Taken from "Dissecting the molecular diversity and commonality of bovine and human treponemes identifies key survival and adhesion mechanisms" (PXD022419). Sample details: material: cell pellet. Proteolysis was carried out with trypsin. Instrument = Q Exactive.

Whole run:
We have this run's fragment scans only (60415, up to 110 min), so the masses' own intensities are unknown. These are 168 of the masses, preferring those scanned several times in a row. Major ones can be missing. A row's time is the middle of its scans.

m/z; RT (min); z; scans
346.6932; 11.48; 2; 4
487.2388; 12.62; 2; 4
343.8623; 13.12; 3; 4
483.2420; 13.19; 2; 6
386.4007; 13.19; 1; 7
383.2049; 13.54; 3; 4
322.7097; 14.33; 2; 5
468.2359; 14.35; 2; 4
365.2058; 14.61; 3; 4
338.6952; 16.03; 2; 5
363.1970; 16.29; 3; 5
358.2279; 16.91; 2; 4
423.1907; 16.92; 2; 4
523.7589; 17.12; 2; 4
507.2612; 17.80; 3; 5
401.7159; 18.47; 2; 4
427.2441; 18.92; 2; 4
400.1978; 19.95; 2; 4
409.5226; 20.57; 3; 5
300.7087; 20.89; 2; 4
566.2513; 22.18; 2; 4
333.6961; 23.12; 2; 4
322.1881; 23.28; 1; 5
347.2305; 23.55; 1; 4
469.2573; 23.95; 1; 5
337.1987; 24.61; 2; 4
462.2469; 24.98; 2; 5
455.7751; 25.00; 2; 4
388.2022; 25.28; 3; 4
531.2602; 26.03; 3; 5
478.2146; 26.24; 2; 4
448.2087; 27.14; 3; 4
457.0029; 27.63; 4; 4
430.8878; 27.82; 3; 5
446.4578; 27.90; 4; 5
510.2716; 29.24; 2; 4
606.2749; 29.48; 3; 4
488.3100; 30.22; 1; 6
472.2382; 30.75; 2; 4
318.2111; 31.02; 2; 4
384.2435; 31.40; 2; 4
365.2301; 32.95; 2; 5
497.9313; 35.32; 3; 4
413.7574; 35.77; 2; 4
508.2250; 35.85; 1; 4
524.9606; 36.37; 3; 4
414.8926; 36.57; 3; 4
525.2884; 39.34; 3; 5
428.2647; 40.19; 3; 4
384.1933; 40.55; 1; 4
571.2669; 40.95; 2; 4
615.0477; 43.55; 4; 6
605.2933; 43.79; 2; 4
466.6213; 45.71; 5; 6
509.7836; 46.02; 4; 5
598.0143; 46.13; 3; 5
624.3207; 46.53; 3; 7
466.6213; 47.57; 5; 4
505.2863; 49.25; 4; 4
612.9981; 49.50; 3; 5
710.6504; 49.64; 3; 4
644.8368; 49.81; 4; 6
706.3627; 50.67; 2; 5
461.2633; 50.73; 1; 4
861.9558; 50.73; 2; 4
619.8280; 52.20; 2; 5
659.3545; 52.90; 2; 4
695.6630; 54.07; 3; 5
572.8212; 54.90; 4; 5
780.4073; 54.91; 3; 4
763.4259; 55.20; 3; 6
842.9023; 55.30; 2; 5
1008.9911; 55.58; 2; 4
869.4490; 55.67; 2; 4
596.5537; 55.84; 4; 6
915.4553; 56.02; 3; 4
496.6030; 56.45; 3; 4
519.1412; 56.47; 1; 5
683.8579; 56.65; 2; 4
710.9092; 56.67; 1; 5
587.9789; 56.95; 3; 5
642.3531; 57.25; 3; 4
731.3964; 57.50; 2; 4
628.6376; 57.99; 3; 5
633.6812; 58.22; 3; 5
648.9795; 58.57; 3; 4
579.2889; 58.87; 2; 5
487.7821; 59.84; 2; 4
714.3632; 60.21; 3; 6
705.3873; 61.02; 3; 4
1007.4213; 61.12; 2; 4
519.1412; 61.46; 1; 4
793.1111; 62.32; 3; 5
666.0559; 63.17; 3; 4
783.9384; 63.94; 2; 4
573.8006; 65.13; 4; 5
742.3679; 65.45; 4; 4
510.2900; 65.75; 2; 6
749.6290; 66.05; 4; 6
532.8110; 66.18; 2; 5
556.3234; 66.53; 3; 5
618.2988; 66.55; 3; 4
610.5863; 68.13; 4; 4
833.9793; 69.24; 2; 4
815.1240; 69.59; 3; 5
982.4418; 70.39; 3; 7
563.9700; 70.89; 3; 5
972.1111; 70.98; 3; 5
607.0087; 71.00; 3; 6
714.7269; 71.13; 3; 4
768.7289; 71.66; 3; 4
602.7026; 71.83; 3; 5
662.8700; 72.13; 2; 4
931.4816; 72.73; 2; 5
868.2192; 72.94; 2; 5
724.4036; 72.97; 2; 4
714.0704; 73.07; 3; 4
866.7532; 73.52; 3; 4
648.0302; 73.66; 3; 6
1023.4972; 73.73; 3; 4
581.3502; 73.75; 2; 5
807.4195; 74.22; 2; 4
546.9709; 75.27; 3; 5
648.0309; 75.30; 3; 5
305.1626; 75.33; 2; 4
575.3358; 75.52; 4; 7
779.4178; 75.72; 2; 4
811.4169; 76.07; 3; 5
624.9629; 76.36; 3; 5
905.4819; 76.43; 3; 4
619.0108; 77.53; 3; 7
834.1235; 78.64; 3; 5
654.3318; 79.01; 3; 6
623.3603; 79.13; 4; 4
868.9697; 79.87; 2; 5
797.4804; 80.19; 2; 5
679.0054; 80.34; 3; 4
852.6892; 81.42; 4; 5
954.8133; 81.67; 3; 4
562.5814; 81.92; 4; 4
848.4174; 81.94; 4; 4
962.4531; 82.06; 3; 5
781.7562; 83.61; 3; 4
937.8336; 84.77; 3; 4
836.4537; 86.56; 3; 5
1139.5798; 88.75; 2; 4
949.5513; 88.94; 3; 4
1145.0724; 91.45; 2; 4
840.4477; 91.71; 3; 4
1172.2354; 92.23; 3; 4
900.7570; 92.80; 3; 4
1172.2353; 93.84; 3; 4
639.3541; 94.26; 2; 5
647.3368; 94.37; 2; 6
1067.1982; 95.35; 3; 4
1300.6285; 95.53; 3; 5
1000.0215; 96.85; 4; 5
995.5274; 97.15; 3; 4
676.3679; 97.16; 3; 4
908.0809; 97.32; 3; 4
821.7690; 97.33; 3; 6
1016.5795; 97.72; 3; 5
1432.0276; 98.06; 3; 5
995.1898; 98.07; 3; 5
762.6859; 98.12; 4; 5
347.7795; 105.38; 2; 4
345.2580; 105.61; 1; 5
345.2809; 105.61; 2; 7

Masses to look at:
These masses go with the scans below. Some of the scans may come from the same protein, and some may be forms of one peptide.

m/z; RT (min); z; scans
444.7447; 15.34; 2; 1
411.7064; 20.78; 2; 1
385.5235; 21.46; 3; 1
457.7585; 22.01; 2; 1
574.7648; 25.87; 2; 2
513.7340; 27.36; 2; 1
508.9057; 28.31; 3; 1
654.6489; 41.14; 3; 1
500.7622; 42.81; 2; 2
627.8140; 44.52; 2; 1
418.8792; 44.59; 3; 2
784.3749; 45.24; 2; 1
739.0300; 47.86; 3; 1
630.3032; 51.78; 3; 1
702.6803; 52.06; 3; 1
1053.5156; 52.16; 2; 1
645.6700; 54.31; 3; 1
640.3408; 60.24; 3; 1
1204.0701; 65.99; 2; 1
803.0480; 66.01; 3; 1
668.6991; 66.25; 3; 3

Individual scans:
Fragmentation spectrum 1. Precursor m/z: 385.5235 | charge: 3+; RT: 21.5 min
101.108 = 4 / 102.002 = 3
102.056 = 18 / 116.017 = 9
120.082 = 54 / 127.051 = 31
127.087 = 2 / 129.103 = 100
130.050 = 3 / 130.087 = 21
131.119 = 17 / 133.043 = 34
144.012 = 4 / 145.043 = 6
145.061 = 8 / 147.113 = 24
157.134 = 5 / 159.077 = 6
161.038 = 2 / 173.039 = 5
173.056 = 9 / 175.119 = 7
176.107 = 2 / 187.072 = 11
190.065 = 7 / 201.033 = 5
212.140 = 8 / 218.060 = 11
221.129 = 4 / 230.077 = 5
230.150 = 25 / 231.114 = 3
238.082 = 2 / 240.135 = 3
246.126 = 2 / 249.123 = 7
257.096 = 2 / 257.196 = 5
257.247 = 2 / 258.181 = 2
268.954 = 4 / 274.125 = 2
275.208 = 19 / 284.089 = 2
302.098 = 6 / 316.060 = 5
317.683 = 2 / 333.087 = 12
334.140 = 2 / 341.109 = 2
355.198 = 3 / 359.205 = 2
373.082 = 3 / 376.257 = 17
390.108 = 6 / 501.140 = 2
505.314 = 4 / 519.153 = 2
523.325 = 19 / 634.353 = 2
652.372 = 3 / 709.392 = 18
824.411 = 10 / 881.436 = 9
Interpreted peaks: K immonium 101.108 | E immonium 102.056 | F immonium 120.082 | y1-H2O 129.103 | y1-NH3 130.087 | C(cam) immonium 133.043 | y1 147.113 | internal-GDG 230.077 | a2 246.126 | y2-H2O 257.196 | y2-NH3 258.181 | b2 274.125 | y2 275.208 | internal-DGE-H2O 284.089 | internal-DGE 302.098 | y5-H2O²⁺ 317.683 | internal-C(cam)GD 333.087 | internal-GEF 334.140 | y6²⁺ 355.198 | y3 376.257 | internal-C(cam)GDG 390.108 | y4-H2O 505.314 | y4 523.325 | y5-H2O 634.353 | y5 652.372 | y6 709.392 | y7 824.411 | y8 881.436
Peptide call: IC(cam)GDGEFTKK [confident]

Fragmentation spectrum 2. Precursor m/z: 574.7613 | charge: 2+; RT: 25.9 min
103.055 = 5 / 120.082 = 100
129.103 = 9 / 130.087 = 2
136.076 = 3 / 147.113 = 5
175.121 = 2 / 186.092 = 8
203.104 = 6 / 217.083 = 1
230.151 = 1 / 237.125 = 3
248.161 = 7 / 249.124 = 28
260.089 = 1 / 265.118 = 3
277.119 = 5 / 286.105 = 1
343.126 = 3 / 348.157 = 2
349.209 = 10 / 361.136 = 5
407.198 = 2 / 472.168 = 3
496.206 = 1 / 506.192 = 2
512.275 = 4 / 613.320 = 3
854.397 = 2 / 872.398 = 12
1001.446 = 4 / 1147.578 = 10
Interpreted peaks: F immonium 120.082 | y1-H2O 129.103 | y1-NH3 130.087 | Y immonium 136.076 | y1 147.113 | internal-TT 203.104 | internal-DT 217.083 | y2-H2O 230.151 | internal-TY-CO 237.125 | y2 248.161 | a2 249.124 | internal-GSD 260.089 | internal-TY 265.118 | b2 277.119 | y3 349.209 | internal-GSDT 361.136 | y4 512.275 | y5 613.320 | y8-H2O 854.397 | y8 872.398 | y9 1001.446
Peptide call: FEGSDTYTTK [confident]

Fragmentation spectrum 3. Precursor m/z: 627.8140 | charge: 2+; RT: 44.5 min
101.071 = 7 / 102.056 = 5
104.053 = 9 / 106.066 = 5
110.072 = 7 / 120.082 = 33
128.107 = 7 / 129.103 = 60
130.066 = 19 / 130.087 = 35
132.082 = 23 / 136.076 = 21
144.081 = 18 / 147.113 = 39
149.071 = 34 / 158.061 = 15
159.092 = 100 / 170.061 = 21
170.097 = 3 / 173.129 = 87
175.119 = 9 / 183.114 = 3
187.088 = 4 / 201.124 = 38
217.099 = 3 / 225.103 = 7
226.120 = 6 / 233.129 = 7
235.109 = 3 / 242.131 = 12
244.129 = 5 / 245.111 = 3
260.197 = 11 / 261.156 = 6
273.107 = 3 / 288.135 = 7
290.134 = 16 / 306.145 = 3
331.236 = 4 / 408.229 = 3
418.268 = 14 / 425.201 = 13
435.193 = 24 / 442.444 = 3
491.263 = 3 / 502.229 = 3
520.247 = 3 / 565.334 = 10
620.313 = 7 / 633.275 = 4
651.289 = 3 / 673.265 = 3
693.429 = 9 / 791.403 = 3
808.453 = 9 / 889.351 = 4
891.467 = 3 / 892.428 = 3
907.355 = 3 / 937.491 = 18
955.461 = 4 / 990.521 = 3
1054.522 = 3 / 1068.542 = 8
Interpreted peaks: E immonium 102.056 | M immonium 104.053 | F immonium 120.082 | y1-H2O 129.103 | y1-NH3 130.087 | y1 147.113 | W immonium 159.092 | y2 260.197 | internal-FSA-H2O 288.135 | a2 290.134 | internal-FSA 306.145 | y3 331.236 | y4 418.268 | y5 565.334 | b5-NH3 673.265 | y6 693.429 | y7 808.453 | b7-NH3 907.355 | y8 937.491 | y9 1068.542
Peptide call: WMEDKFSALK [confident]

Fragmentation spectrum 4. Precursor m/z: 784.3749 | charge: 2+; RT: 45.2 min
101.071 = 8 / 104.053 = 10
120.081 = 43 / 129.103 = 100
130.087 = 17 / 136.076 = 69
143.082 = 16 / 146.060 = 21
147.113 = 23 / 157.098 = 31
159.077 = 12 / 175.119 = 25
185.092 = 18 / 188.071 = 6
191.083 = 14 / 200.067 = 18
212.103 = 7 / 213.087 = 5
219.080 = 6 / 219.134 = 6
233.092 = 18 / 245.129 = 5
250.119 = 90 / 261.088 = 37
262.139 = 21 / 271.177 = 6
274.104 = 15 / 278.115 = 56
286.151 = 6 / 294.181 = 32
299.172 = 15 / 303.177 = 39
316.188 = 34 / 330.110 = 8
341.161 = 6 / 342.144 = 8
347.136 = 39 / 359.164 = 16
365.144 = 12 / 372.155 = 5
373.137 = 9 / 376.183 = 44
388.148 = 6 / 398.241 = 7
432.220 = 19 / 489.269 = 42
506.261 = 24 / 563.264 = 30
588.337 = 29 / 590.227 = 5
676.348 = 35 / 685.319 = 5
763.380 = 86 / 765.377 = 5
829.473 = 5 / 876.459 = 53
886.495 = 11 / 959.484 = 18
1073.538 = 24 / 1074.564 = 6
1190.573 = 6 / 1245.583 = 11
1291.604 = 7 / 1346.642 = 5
Interpreted peaks: M immonium 104.053 | y1-H2O 129.103 | y1-NH3 130.087 | Y immonium 136.076 | y1 147.113 | a2 250.119 | b2-NH3 261.088 | y2 262.139 | b2 278.115 | internal-GGAI 299.172 | b3-H2O 347.136 | b3 365.144 | y3 376.183 | y4 489.269 | y5 588.337 | y8 829.473 | y9 886.495
Peptide call: NYSMGEGGAIVINDK [confident]

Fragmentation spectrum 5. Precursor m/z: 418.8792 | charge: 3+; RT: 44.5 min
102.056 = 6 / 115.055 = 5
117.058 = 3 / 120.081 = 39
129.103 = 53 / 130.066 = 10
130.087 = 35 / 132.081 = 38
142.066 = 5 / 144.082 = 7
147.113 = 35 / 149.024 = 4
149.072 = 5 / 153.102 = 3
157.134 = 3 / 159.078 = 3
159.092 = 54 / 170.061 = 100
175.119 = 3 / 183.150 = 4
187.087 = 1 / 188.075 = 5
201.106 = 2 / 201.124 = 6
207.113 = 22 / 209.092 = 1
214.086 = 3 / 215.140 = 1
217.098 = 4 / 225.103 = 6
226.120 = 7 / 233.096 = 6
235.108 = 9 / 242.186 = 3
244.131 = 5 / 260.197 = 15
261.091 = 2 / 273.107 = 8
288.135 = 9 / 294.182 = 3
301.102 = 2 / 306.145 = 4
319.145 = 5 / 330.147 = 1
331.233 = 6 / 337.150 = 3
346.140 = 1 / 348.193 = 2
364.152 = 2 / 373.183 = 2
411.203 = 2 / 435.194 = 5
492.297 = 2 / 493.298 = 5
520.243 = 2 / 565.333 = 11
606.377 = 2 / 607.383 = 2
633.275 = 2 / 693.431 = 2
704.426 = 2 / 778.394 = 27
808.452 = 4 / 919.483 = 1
The same neutral mass as scan 3, in a different charge state and at about the same time. Recurring here: that scan's y1, y2, y3, y5, y6 and y7.
Interpreted peaks: E immonium 102.056 | F immonium 120.081 | y1-H2O 129.103 | y1-NH3 130.087 | y1 147.113 | W immonium 159.092 | y4-NH3²⁺ 201.124 | y2-H2O 242.186 | y2 260.197 | internal-FSA-H2O 288.135 | internal-FSA 306.145 | y3 331.233 | internal-EDKF 520.243 | y5 565.333 | y6 693.431 | y7 808.452 | y8-H2O 919.483
Peptide call: WMEDKFSALK [confident]

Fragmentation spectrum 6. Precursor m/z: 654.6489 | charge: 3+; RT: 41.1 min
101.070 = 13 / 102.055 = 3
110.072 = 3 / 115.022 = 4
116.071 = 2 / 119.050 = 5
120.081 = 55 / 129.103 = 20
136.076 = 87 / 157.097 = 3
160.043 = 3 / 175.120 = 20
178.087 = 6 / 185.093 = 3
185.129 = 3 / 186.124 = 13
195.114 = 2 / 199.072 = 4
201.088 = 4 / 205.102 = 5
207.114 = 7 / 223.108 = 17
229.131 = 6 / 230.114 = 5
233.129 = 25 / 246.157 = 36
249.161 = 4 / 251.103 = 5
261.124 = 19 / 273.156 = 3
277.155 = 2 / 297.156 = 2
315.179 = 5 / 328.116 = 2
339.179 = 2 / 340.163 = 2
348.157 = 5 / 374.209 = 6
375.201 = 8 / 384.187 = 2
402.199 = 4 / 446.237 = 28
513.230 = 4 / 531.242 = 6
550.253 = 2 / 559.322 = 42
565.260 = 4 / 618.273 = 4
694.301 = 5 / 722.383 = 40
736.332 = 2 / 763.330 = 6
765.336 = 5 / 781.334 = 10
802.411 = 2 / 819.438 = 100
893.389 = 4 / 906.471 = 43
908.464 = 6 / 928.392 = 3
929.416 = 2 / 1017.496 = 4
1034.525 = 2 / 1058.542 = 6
Interpreted peaks: Q immonium 101.070 | E immonium 102.055 | F immonium 120.081 | Y immonium 136.076 | internal-SP-CO 157.097 | y1 175.120 | internal-SP 185.093 | internal-LA 185.129 | internal-GK 186.124 | internal-AE 201.088 | a2 223.108 | y2-NH3 229.131 | internal-PY-CO 233.129 | y2 246.157 | internal-YL-CO 249.161 | b2 251.103 | internal-PY 261.124 | internal-SGK 273.156 | internal-YL 277.155 | internal-SPY 348.157 | internal-PYL 374.209 | y3 375.201 | internal-SGKE 402.199 | y4 446.237 | y5 559.322 | b5 565.260 | b6 694.301 | y6 722.383 | b7-H2O 763.330 | b7 781.334 | y7-NH3 802.411 | y7 819.438 | y8 906.471 | y9-NH3 1017.496 | y9 1034.525
Peptide call: YSGKEESFQSPYLAEAR [confident]

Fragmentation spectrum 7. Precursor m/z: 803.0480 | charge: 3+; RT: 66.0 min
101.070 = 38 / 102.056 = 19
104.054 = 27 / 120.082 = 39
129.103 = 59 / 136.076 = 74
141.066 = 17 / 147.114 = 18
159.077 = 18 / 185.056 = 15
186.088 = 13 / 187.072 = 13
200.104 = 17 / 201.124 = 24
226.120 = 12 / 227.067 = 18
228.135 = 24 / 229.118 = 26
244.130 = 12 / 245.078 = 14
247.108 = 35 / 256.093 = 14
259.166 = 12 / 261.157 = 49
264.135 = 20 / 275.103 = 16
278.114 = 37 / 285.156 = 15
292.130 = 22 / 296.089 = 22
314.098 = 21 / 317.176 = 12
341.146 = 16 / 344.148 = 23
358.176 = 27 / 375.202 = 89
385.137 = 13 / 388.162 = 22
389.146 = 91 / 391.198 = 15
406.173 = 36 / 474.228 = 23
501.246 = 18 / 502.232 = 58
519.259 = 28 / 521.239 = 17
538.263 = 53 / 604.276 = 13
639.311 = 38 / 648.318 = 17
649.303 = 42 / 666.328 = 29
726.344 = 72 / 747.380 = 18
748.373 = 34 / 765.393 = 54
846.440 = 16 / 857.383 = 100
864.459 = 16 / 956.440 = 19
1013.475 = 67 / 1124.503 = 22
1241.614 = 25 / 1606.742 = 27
Interpreted peaks: a1 101.070 | E immonium 102.056 | M immonium 104.054 | F immonium 120.082 | y1-H2O 129.103 | Y immonium 136.076 | internal-SA-H2O 141.066 | y1 147.114 | internal-SA 159.077 | internal-QG 186.088 | internal-AQ 200.104 | internal-VE-CO 201.124 | internal-ED-H2O 227.067 | internal-NL 228.135 | internal-VE 229.118 | y2-NH3 244.130 | internal-ED 245.078 | y2 261.157 | a2 264.135 | b2-NH3 275.103 | internal-YN 278.114 | internal-QGV 285.156 | b2 292.130 | internal-VED 344.148 | y3-NH3 358.176 | y3 375.202 | b3-H2O 388.162 | b3-NH3 389.146 | internal-YNL 391.198 | b3 406.173 | b4-H2O 501.246 | b4-NH3 502.232 | b4 519.259 | y4-NH3 521.239 | y4 538.263 | y5 639.311 | b5-H2O 648.318 | b5-NH3 649.303 | b5 666.328 | y6 726.344 | b6-H2O 747.380 | b6-NH3 748.373 | b6 765.393 | b7-H2O 846.440 | y7 857.383 | b7 864.459 | y8 956.440 | y9 1013.475 | y10-NH3 1124.503
Peptide call: QYNLFVVEDSAQGVMSTYNNK [confident]

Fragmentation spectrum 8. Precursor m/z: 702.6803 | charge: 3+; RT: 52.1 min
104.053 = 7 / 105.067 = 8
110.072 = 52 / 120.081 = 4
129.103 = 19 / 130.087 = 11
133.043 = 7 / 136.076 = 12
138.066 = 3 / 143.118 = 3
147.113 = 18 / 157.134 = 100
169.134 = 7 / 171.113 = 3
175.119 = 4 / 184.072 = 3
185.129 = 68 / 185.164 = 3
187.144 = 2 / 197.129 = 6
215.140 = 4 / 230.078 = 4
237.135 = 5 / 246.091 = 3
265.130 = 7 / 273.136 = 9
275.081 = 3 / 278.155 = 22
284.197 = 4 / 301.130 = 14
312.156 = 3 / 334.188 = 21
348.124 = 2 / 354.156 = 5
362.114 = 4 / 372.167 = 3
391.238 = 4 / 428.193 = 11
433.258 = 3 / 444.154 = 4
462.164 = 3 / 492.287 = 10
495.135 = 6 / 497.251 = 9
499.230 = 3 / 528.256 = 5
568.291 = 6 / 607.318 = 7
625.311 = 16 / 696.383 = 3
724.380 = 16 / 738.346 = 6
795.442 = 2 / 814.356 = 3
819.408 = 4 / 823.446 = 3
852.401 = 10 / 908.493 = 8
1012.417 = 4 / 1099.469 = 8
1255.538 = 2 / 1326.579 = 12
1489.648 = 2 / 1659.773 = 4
Interpreted peaks: M immonium 104.053 | H immonium 110.072 | y1-H2O 129.103 | y1-NH3 130.087 | C(cam) immonium 133.043 | Y immonium 136.076 | y1 147.113 | a2 157.134 | internal-VP-CO 169.134 | b2 185.129 | internal-TI-CO 187.144 | internal-VP 197.129 | internal-TI 215.140 | internal-VH 237.135 | internal-NM 246.091 | internal-HY-CO 273.136 | internal-C(cam)N 275.081 | y2 278.155 | b3 284.197 | internal-HY 301.130 | internal-PVH 334.188 | internal-MDT 348.124 | internal-SC(cam)N 362.114 | internal-HYA 372.167 | y3 391.238 | internal-VPVH 433.258 | internal-NMDT 462.164 | y4 492.287 | internal-PVHY 497.251 | internal-PVHYA 568.291 | y5 607.318 | internal-PVHYAG 625.311 | y6 738.346 | y7 852.401 | b9 908.493 | y8 1012.417 | y9 1099.469 | y11 1255.538 | y12 1326.579 | y13 1489.648
Peptide call: AIVPVHYAGVSC(cam)NMDTIMK [confident]

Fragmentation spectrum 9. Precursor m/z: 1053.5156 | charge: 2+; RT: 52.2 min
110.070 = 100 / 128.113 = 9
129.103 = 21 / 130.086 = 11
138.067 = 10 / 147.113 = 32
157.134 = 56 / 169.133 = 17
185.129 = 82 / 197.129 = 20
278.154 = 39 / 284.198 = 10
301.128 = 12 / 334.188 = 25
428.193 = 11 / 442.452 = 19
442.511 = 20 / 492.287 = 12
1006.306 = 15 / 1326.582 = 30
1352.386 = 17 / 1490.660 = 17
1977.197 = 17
Same neutral mass as scan 8, at another charge and at about the same time. The peaks in common include scan 8's b2, b3, y1, y2, y4 and y12.
Interpreted peaks: H immonium 110.070 | y1-H2O 129.103 | y1-NH3 130.086 | y1 147.113 | a2 157.134 | internal-VP-CO 169.133 | b2 185.129 | internal-VP 197.129 | y2 278.154 | b3 284.198 | internal-HY 301.128 | internal-PVH 334.188 | y4 492.287 | y12 1326.582
Peptide call: AIVPVHYAGVSC(cam)NMDTIMK [fairly confident]

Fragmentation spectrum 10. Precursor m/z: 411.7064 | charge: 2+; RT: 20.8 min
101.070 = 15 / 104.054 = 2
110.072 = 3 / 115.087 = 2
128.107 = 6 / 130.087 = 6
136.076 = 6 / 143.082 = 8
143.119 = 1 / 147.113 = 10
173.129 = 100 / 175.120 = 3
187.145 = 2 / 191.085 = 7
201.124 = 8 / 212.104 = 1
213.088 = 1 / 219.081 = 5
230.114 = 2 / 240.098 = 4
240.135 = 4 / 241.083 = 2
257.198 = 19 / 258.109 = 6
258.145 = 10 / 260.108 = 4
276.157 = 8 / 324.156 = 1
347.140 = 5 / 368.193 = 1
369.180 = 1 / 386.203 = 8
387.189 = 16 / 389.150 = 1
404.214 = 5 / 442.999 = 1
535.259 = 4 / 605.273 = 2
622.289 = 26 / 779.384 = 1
Interpreted peaks: Q immonium 101.070 | M immonium 104.054 | y1-NH3 130.087 | y1 147.113 | a2 173.129 | internal-SM-CO 191.085 | b2 201.124 | internal-SM 219.081 | internal-QE-CO 230.114 | internal-QE-H2O 240.098 | internal-QE 258.109 | y2-H2O 258.145 | internal-MQ 260.108 | y2 276.157 | internal-SMQ 347.140 | y6²⁺ 368.193 | y3-H2O 386.203 | y3-NH3 387.189 | internal-MQE 389.150 | y3 404.214 | y4 535.259 | y5 622.289
Peptide call: SLSMQEK [confident]

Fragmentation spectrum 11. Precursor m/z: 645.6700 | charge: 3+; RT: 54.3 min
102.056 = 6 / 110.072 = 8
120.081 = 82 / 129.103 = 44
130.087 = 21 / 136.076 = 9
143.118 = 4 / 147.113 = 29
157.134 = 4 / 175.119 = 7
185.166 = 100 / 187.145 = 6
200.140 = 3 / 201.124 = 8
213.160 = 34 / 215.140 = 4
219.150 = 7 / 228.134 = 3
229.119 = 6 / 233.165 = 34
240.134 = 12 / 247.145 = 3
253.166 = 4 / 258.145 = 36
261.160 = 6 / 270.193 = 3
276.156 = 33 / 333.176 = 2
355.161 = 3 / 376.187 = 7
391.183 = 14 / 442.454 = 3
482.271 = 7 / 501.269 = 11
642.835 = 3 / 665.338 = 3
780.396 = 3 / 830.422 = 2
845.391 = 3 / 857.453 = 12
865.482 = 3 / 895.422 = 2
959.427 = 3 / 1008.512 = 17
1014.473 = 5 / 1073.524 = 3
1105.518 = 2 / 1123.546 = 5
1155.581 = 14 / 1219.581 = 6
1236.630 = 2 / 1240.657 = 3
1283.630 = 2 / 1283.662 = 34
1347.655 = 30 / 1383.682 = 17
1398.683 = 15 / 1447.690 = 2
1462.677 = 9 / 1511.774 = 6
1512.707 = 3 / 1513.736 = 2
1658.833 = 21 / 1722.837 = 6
Interpreted peaks: E immonium 102.056 | F immonium 120.081 | y1-H2O 129.103 | y1-NH3 130.087 | y1 147.113 | a2 185.166 | internal-NI-CO 200.140 | internal-ID-CO 201.124 | b2 213.160 | internal-VF-CO 219.150 | internal-NI 228.134 | internal-ID 229.119 | internal-FI-CO 233.165 | internal-VF 247.145 | y2-H2O 258.145 | internal-FI 261.160 | internal-IR 270.193 | y2 276.156 | internal-FID 376.187 | y3 391.183 | internal-DIRP 482.271 | b14²⁺ 830.422 | y9-CH4SO 1014.473 | y11-CH4SO 1283.662 | y11 1347.655 | y12-CH4SO 1398.683 | y12 1462.677 | y13-CH4SO 1511.774 | y14-CH4SO 1658.833 | y14 1722.837
Peptide call: IVFIDIRPDTM(ox)NIDEK [fairly confident]

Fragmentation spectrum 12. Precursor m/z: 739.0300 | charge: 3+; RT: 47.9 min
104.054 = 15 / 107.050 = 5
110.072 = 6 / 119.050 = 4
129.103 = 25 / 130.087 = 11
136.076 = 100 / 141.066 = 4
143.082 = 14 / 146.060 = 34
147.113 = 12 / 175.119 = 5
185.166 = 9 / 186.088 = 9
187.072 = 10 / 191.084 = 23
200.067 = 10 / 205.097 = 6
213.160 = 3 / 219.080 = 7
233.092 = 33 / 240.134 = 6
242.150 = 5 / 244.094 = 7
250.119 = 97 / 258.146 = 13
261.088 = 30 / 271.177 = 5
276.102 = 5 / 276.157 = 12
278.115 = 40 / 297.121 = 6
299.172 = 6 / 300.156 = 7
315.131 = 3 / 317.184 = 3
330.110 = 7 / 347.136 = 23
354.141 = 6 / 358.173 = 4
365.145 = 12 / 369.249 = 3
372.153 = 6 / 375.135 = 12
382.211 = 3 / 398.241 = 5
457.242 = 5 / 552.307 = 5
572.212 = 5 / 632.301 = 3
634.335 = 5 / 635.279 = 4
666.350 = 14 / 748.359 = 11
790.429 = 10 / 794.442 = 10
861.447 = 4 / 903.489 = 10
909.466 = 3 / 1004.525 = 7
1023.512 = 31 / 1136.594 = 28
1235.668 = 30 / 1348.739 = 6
Compared with scan 4, this peptide measures about 647.33 Da heavier. The peaks in common include scan 4's b2, b3 and y1. Moved by the same mass: that scan's y2 to 909.466 (y7 here), y3 to 1023.512 (y8 here), y4 to 1136.594 (y9 here), y5 to 1235.668 (y10 here).
Interpreted peaks: M immonium 104.054 | y1-H2O 129.103 | y1-NH3 130.087 | Y immonium 136.076 | y1 147.113 | internal-IV-CO 185.166 | internal-GGA 186.088 | internal-GE 187.072 | internal-SM-CO 191.084 | internal-IV 213.160 | internal-SM 219.080 | internal-GAI 242.150 | internal-GEG 244.094 | a2 250.119 | y2-H2O 258.146 | b2-NH3 261.088 | internal-SMG 276.102 | y2 276.157 | b2 278.115 | internal-GGAI 299.172 | internal-EGGA 315.131 | b3-H2O 347.136 | internal-NDK 358.173 | b3 365.145 | internal-MGEG 375.135 | y4 552.307 | y5 666.350 | y6 794.442 | y7 909.466 | y8 1023.512 | y9 1136.594 | y10 1235.668 | y11 1348.739
Peptide call: NYSMGEGGAIVINDKNYIEK [confident]

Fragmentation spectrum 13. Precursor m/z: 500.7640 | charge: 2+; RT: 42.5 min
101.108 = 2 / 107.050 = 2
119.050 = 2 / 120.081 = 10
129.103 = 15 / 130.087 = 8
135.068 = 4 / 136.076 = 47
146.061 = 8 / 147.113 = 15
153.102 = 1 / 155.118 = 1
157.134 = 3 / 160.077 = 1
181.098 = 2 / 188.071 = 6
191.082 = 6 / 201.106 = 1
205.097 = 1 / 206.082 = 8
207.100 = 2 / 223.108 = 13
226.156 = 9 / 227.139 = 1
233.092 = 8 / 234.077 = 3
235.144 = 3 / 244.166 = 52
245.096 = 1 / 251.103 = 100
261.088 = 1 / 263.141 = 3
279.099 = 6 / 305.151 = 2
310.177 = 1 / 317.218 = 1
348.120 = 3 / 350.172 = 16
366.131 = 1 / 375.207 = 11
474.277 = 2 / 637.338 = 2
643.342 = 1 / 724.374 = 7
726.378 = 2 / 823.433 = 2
Interpreted peaks: K immonium 101.108 | y1-H2O 129.103 | y1-NH3 130.087 | Y immonium 136.076 | y1 147.113 | y3 317.218 | y5 643.342 | y6-CH4SO 726.378 | y7-CH4SO 823.433
Peptide call: LPM(ox)YYGLK [fairly confident]
Probable co-eluting peptide: DYSYVMPK (2+), giving y2 244.166 | b2 279.099 | b3 366.131 | y3 375.207 | y4 474.277 | y5 637.338 | y6 724.374

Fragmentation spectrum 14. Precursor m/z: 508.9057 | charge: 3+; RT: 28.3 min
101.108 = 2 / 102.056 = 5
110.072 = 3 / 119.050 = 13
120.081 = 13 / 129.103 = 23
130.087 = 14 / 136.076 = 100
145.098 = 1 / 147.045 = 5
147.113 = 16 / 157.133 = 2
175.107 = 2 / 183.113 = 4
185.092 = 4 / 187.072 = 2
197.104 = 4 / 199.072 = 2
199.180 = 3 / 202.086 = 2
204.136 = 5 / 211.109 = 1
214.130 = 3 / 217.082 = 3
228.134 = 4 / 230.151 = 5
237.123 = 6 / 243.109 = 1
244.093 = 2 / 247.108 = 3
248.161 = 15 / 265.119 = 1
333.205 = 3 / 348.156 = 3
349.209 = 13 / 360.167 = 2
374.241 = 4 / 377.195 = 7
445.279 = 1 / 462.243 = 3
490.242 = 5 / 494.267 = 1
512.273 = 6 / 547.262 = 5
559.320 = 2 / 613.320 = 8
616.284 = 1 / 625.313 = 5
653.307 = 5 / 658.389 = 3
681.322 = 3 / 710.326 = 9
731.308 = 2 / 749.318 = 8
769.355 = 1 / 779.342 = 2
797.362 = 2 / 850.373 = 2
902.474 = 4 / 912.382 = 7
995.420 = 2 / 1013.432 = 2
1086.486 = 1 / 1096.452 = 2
Compared with scan 2, the neutral mass is about 376.19 Da heavier. Recurring here: scan 2's y1, y2, y3, y4 and y5. Shifted by that mass: scan 2's b2 to 653.307 (b5 here).
Interpreted peaks: K immonium 101.108 | E immonium 102.056 | F immonium 120.081 | y1-H2O 129.103 | y1-NH3 130.087 | Y immonium 136.076 | y1 147.113 | y3²⁺ 175.107 | internal-EG 187.072 | internal-DT-H2O 199.072 | internal-GR 214.130 | internal-DT 217.082 | y2-H2O 230.151 | internal-TY-CO 237.123 | internal-TY-H2O 247.108 | y2 248.161 | internal-TY 265.119 | y3 349.209 | b3-NH3 360.167 | b3 377.195 | internal-GRFE 490.242 | y4-H2O 494.267 | y4 512.273 | y5 613.320 | a5 625.313 | b5 653.307 | y12²⁺ 681.322 | b6 710.326 | b7-H2O 779.342 | b7 797.362 | b8 912.382 | b9-H2O 995.420 | b9 1013.432
Peptide call: YGRFEGSDTYTTK [confident]

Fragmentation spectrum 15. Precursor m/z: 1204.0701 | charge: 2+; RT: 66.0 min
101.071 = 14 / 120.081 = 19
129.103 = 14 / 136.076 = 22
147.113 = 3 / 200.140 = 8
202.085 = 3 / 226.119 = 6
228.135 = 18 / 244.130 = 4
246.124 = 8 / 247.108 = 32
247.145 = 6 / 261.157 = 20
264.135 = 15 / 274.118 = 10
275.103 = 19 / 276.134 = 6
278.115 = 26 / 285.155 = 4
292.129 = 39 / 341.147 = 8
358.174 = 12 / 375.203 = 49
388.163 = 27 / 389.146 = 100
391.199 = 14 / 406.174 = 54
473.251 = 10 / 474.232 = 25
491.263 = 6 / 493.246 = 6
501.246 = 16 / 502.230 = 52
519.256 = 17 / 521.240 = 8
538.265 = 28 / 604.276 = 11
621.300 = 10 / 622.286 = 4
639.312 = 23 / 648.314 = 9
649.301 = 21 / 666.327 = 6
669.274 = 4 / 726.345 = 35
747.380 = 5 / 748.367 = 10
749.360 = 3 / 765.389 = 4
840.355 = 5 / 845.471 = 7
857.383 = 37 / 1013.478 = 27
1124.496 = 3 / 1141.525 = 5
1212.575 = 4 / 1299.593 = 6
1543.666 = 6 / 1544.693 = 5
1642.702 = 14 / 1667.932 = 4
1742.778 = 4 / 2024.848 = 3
The same neutral mass as scan 7, at another charge and at about the same time. The peaks in common include scan 7's y1, y2, y3, y4, y5, y6, y7 and y9.
Interpreted peaks: a1 101.071 | F immonium 120.081 | y1-H2O 129.103 | Y immonium 136.076 | y1 147.113 | internal-NL-CO 200.140 | internal-NL 228.135 | y2-NH3 244.130 | internal-FV 247.145 | y2 261.157 | a2 264.135 | b2-H2O 274.118 | b2-NH3 275.103 | internal-YN 278.115 | internal-QGV 285.155 | b2 292.129 | y3-NH3 358.174 | y3 375.203 | b3-H2O 388.163 | b3-NH3 389.146 | internal-YNL 391.199 | b3 406.174 | a4 491.263 | b4-H2O 501.246 | b4-NH3 502.230 | b4 519.256 | y4-NH3 521.240 | y4 538.265 | y5-H2O 621.300 | y5-NH3 622.286 | y5 639.312 | b5-H2O 648.314 | b5-NH3 649.301 | b5 666.327 | y6 726.345 | b6-H2O 747.380 | b6-NH3 748.367 | b6 765.389 | y7-NH3 840.355 | y7 857.383 | y9 1013.478 | y10-NH3 1124.496 | y10 1141.525 | y11 1212.575 | y12 1299.593 | y14 1543.666
Peptide call: QYNLFVVEDSAQGVMSTYNNK [confident]

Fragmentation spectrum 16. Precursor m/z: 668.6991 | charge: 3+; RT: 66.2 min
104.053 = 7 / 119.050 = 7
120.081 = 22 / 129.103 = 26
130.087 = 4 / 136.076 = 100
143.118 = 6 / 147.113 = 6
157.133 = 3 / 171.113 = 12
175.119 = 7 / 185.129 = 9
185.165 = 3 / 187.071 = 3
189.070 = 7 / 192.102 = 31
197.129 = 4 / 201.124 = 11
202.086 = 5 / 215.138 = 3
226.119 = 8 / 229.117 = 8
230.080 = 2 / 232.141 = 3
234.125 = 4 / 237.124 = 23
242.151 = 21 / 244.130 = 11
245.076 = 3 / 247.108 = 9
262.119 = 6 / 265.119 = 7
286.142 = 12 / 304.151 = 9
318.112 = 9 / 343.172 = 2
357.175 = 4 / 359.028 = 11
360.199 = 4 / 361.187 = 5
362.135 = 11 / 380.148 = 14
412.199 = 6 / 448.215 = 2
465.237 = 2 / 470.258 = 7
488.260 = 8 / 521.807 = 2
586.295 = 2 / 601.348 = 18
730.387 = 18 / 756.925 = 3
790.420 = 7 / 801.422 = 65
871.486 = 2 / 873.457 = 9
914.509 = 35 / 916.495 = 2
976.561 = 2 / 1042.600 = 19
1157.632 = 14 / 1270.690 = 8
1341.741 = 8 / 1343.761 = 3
Interpreted peaks: Y immonium 136.076 | internal-IG-CO 143.118 | internal-LA-CO 157.133 | internal-IG 171.113 | y1 175.119 | internal-LA 185.129 | internal-DI-CO 201.124 | internal-DI 229.117 | y2 232.141 | a2 237.124 | internal-IQ 242.151 | internal-DK 244.130 | b2-H2O 247.108 | b2 265.119 | internal-DIG 286.142 | y3-NH3 343.172 | y3 360.199 | b3-H2O 362.135 | b3 380.148 | y4 488.260 | y9²⁺ 521.807 | y5 601.348 | y6 730.387 | y7 801.422 | y8 914.509 | y9 1042.600 | y10 1157.632 | y12 1341.741
Peptide call: YTDIGLALDKIAEIQQGR [confident]

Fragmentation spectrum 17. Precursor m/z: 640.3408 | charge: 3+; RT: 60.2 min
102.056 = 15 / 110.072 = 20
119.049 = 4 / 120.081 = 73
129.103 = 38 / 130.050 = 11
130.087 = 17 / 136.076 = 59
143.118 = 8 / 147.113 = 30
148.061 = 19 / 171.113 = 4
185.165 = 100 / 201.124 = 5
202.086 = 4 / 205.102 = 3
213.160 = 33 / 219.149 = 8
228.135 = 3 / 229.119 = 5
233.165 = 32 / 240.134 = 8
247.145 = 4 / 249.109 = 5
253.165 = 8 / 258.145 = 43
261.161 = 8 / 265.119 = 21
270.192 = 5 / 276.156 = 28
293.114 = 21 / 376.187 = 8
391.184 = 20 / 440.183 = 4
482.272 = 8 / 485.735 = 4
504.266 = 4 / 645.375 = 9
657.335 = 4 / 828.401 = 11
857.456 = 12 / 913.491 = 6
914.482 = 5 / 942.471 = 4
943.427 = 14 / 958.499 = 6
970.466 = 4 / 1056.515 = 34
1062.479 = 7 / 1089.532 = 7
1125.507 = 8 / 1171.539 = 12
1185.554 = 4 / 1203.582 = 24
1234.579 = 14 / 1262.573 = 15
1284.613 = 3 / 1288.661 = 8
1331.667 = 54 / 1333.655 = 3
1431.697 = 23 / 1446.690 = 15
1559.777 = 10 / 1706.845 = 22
Against scan 11, the neutral mass is about 15.99 Da lighter. Recurring here: scan 11's b2, y1, y2 and y3. Shifted by that mass: scan 11's y11 to 1331.667, y12 to 1446.690, y14 to 1706.845.
Interpreted peaks: E immonium 102.056 | F immonium 120.081 | y1-H2O 129.103 | y1-NH3 130.087 | y1 147.113 | a2 185.165 | internal-ID-CO 201.124 | b2 213.160 | internal-VF-CO 219.149 | internal-NI 228.135 | internal-ID 229.119 | internal-FI-CO 233.165 | internal-VF 247.145 | y2-H2O 258.145 | internal-FI 261.161 | internal-IR 270.192 | y2 276.156 | internal-FID 376.187 | y3 391.184 | internal-DIRP 482.272 | y4 504.266 | y11-H2O²⁺ 657.335 | y9 1062.479 | y11 1331.667 | y12 1446.690 | y13 1559.777 | y14 1706.845
Peptide call: IVFIDIRPDTMNIDEK [confident]

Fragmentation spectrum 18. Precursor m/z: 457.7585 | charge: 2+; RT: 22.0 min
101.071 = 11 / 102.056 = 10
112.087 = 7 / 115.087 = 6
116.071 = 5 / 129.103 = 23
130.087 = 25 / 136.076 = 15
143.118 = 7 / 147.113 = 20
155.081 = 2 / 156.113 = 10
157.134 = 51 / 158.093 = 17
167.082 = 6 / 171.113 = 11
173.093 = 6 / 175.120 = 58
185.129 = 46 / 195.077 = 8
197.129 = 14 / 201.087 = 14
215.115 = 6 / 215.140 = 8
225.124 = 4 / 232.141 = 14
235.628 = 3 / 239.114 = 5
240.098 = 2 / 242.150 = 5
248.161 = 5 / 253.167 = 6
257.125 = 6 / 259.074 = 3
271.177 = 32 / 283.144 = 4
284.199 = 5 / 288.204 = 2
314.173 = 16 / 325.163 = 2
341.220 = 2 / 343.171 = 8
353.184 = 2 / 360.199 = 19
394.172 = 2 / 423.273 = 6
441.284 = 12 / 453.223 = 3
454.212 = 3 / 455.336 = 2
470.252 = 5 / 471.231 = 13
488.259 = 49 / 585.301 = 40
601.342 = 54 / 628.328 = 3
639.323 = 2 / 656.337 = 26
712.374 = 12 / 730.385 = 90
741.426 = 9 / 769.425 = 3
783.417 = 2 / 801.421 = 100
Relative to scan 16, the neutral mass is about 1089.57 Da lighter. The peaks in common include scan 16's y1, y2, y3, y4, y5, y6 and y7.
Interpreted peaks: Q immonium 101.071 | E immonium 102.056 | R-NH3 immonium 112.087 | a2 157.134 | y1-NH3 158.093 | internal-AE-CO 173.093 | y1 175.120 | b2 185.129 | internal-AE 201.087 | y2-NH3 215.115 | y2 232.141 | internal-IQ 242.150 | internal-QQ 257.125 | b3 314.173 | y3-NH3 343.171 | y3 360.199 | y4-NH3 471.231 | y4 488.259 | y5 601.342 | y6-H2O 712.374 | y6 730.385 | y7-H2O 783.417 | y7 801.421
Peptide call: IAEIQQGR [confident]

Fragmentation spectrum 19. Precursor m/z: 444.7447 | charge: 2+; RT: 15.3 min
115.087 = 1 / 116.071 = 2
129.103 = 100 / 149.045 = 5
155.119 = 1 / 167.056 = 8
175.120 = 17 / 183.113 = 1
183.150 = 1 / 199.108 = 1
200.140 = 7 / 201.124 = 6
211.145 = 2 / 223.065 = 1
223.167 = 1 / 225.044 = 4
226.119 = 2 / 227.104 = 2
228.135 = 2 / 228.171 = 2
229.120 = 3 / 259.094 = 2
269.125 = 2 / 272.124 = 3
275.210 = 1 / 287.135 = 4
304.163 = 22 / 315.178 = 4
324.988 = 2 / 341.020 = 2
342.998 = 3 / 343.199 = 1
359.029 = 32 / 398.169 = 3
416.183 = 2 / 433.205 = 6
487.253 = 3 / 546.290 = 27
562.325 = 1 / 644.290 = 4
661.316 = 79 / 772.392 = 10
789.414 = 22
Interpreted peaks: y1 175.120 | internal-DI-CO 201.124 | b2-NH3 211.145 | b2 228.171 | internal-DI 229.120 | internal-EE 259.094 | y2-NH3 287.135 | y2 304.163 | b3 343.199 | y3-NH3 416.183 | y3 433.205 | y4 546.290 | y5-NH3 644.290 | y5 661.316 | y6-NH3 772.392 | y6 789.414
Peptide call: VKDIEER [confident]

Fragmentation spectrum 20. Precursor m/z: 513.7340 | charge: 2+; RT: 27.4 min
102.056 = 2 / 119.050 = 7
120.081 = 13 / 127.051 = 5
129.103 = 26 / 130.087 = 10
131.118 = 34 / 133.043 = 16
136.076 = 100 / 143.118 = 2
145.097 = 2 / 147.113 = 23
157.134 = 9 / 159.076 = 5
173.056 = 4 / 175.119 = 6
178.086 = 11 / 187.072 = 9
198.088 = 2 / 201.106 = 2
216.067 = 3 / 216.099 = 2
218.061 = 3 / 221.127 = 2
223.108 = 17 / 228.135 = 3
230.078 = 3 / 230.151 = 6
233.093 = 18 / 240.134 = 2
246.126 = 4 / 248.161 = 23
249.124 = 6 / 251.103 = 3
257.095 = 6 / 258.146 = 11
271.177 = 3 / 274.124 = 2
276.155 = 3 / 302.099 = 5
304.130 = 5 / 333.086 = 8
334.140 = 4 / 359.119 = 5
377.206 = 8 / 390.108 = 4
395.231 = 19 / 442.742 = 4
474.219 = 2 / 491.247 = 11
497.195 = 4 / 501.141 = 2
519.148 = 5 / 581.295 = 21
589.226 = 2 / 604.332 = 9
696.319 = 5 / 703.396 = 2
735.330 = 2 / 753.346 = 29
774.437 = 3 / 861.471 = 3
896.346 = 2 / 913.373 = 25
Relative to scan 1, this peptide measures about 128.10 Da lighter. The peaks in common include that scan's b2 and y1. Moved by the same mass: that scan's y3 to 248.161 (y2 here), y4 to 395.231 (y3 here), y6 to 581.295 (y5 here), y7 to 696.319 (y6 here), y8 to 753.346 (y7 here).
Interpreted peaks: E immonium 102.056 | F immonium 120.081 | y1-H2O 129.103 | y1-NH3 130.087 | C(cam) immonium 133.043 | y1 147.113 | internal-GDG 230.078 | y2-H2O 230.151 | a2 246.126 | y2 248.161 | b2 274.124 | internal-DGE 302.099 | internal-C(cam)GD 333.086 | internal-GEF 334.140 | internal-GDGE 359.119 | internal-C(cam)GDG 390.108 | y3 395.231 | y5 581.295 | y6 696.319 | y7-H2O 735.330 | y7 753.346 | y8-NH3 896.346 | y8 913.373
Peptide call: IC(cam)GDGEFTK [confident]
Probable co-eluting peptide: YSAVINTEK (2+), giving b2 251.103 | y2 276.155 | y3 377.206 | y4 491.247 | y5 604.332 | y7 774.437 | y8 861.471

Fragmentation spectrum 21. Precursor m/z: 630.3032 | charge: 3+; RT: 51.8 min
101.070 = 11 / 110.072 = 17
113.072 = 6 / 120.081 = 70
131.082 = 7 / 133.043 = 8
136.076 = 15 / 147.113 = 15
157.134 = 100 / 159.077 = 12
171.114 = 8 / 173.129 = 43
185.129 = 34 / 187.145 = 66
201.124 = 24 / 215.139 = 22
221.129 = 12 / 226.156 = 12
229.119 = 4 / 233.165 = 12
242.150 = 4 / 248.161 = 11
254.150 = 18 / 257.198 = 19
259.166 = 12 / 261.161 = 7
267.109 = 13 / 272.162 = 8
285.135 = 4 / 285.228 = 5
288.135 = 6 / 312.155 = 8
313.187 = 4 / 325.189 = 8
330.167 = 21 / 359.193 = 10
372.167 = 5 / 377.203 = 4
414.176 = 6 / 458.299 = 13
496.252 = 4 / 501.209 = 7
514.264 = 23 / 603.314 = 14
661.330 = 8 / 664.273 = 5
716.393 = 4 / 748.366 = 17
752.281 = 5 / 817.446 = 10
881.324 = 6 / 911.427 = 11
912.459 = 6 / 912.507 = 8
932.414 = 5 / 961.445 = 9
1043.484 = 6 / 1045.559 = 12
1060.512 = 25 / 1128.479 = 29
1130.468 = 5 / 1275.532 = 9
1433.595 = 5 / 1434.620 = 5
Interpreted peaks: H immonium 110.072 | F immonium 120.081 | internal-GT-CO 131.082 | C(cam) immonium 133.043 | Y immonium 136.076 | y1 147.113 | a2 157.134 | internal-GT 159.077 | internal-LG 171.114 | b2 185.129 | b3 242.150 | y2 248.161 | internal-LGT-H2O 254.150 | internal-HE 267.109 | internal-LGT 272.162 | internal-FH 285.135 | b4-H2O 325.189 | y3-H2O 359.193 | internal-SFH 372.167 | y3 377.203 | internal-FHE 414.176 | y4-H2O 496.252 | internal-SFHE 501.209 | y4 514.264 | y5 661.330 | y6 748.366 | y7 911.427 | y9 1128.479
Peptide call: ALGTIGTFGC(cam)YSFHETK [confident]
Probable co-eluting peptide: TLDITIGGNLDK (2+), giving b2 215.139 | b3 330.167 | y6 603.314 | y7 716.393 | y8 817.446 | y10 1045.559

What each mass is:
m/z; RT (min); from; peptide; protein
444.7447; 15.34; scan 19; VKDIEER; rffA
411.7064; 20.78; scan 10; SLSMQEK; VWA domain-containing protein (A0A0B7GYV4)
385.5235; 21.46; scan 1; IC(cam)GDGEFTKK; rffA
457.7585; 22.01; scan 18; IAEIQQGR; VWA domain-containing protein (A0A0B7GYV4)
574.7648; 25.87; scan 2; FEGSDTYTTK; rffA
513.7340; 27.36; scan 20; IC(cam)GDGEFTK; rffA
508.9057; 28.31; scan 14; YGRFEGSDTYTTK; rffA
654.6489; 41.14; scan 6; YSGKEESFQSPYLAEAR; VWA domain-containing protein (A0A0B7GYV4)
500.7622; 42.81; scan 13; LPM(ox)YYGLK; rffA
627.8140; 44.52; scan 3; WMEDKFSALK; rffA
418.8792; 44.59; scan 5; WMEDKFSALK; rffA
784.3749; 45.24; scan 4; NYSMGEGGAIVINDK; rffA
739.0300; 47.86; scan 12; NYSMGEGGAIVINDKNYIEK; rffA
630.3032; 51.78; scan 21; ALGTIGTFGC(cam)YSFHETK; rffA
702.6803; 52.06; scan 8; AIVPVHYAGVSC(cam)NMDTIMK; rffA
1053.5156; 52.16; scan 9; AIVPVHYAGVSC(cam)NMDTIMK; rffA
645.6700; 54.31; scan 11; IVFIDIRPDTM(ox)NIDEK; rffA
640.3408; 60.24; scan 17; IVFIDIRPDTMNIDEK; rffA
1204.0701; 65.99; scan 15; QYNLFVVEDSAQGVMSTYNNK; rffA
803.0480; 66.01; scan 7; QYNLFVVEDSAQGVMSTYNNK; rffA
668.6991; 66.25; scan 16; YTDIGLALDKIAEIQQGR; VWA domain-containing protein (A0A0B7GYV4)

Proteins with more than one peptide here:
- Scans 1, 2, 3, 4, 5, 7, 8, 9, 11, 12, 13, 14, 15, 17, 19, 20 and 21: 13 peptides of dTDP-4-amino-4,6-dideoxygalactose transaminase (rffA, A0AAE6ITN6, Treponema phagedenis). These scans cover residues 26-35, 39-48, 95-110, 122-140, 144-201, 296-302, 332-344 and 352-359 of its 378 residues.
- Scans 6, 10, 16 and 18: 4 peptides of VWA domain-containing protein (FUT82_10550, A0A0B7GYV4, Treponema phagedenis). These scans cover residues 38-44, 108-125 and 150-166 of its 219 residues.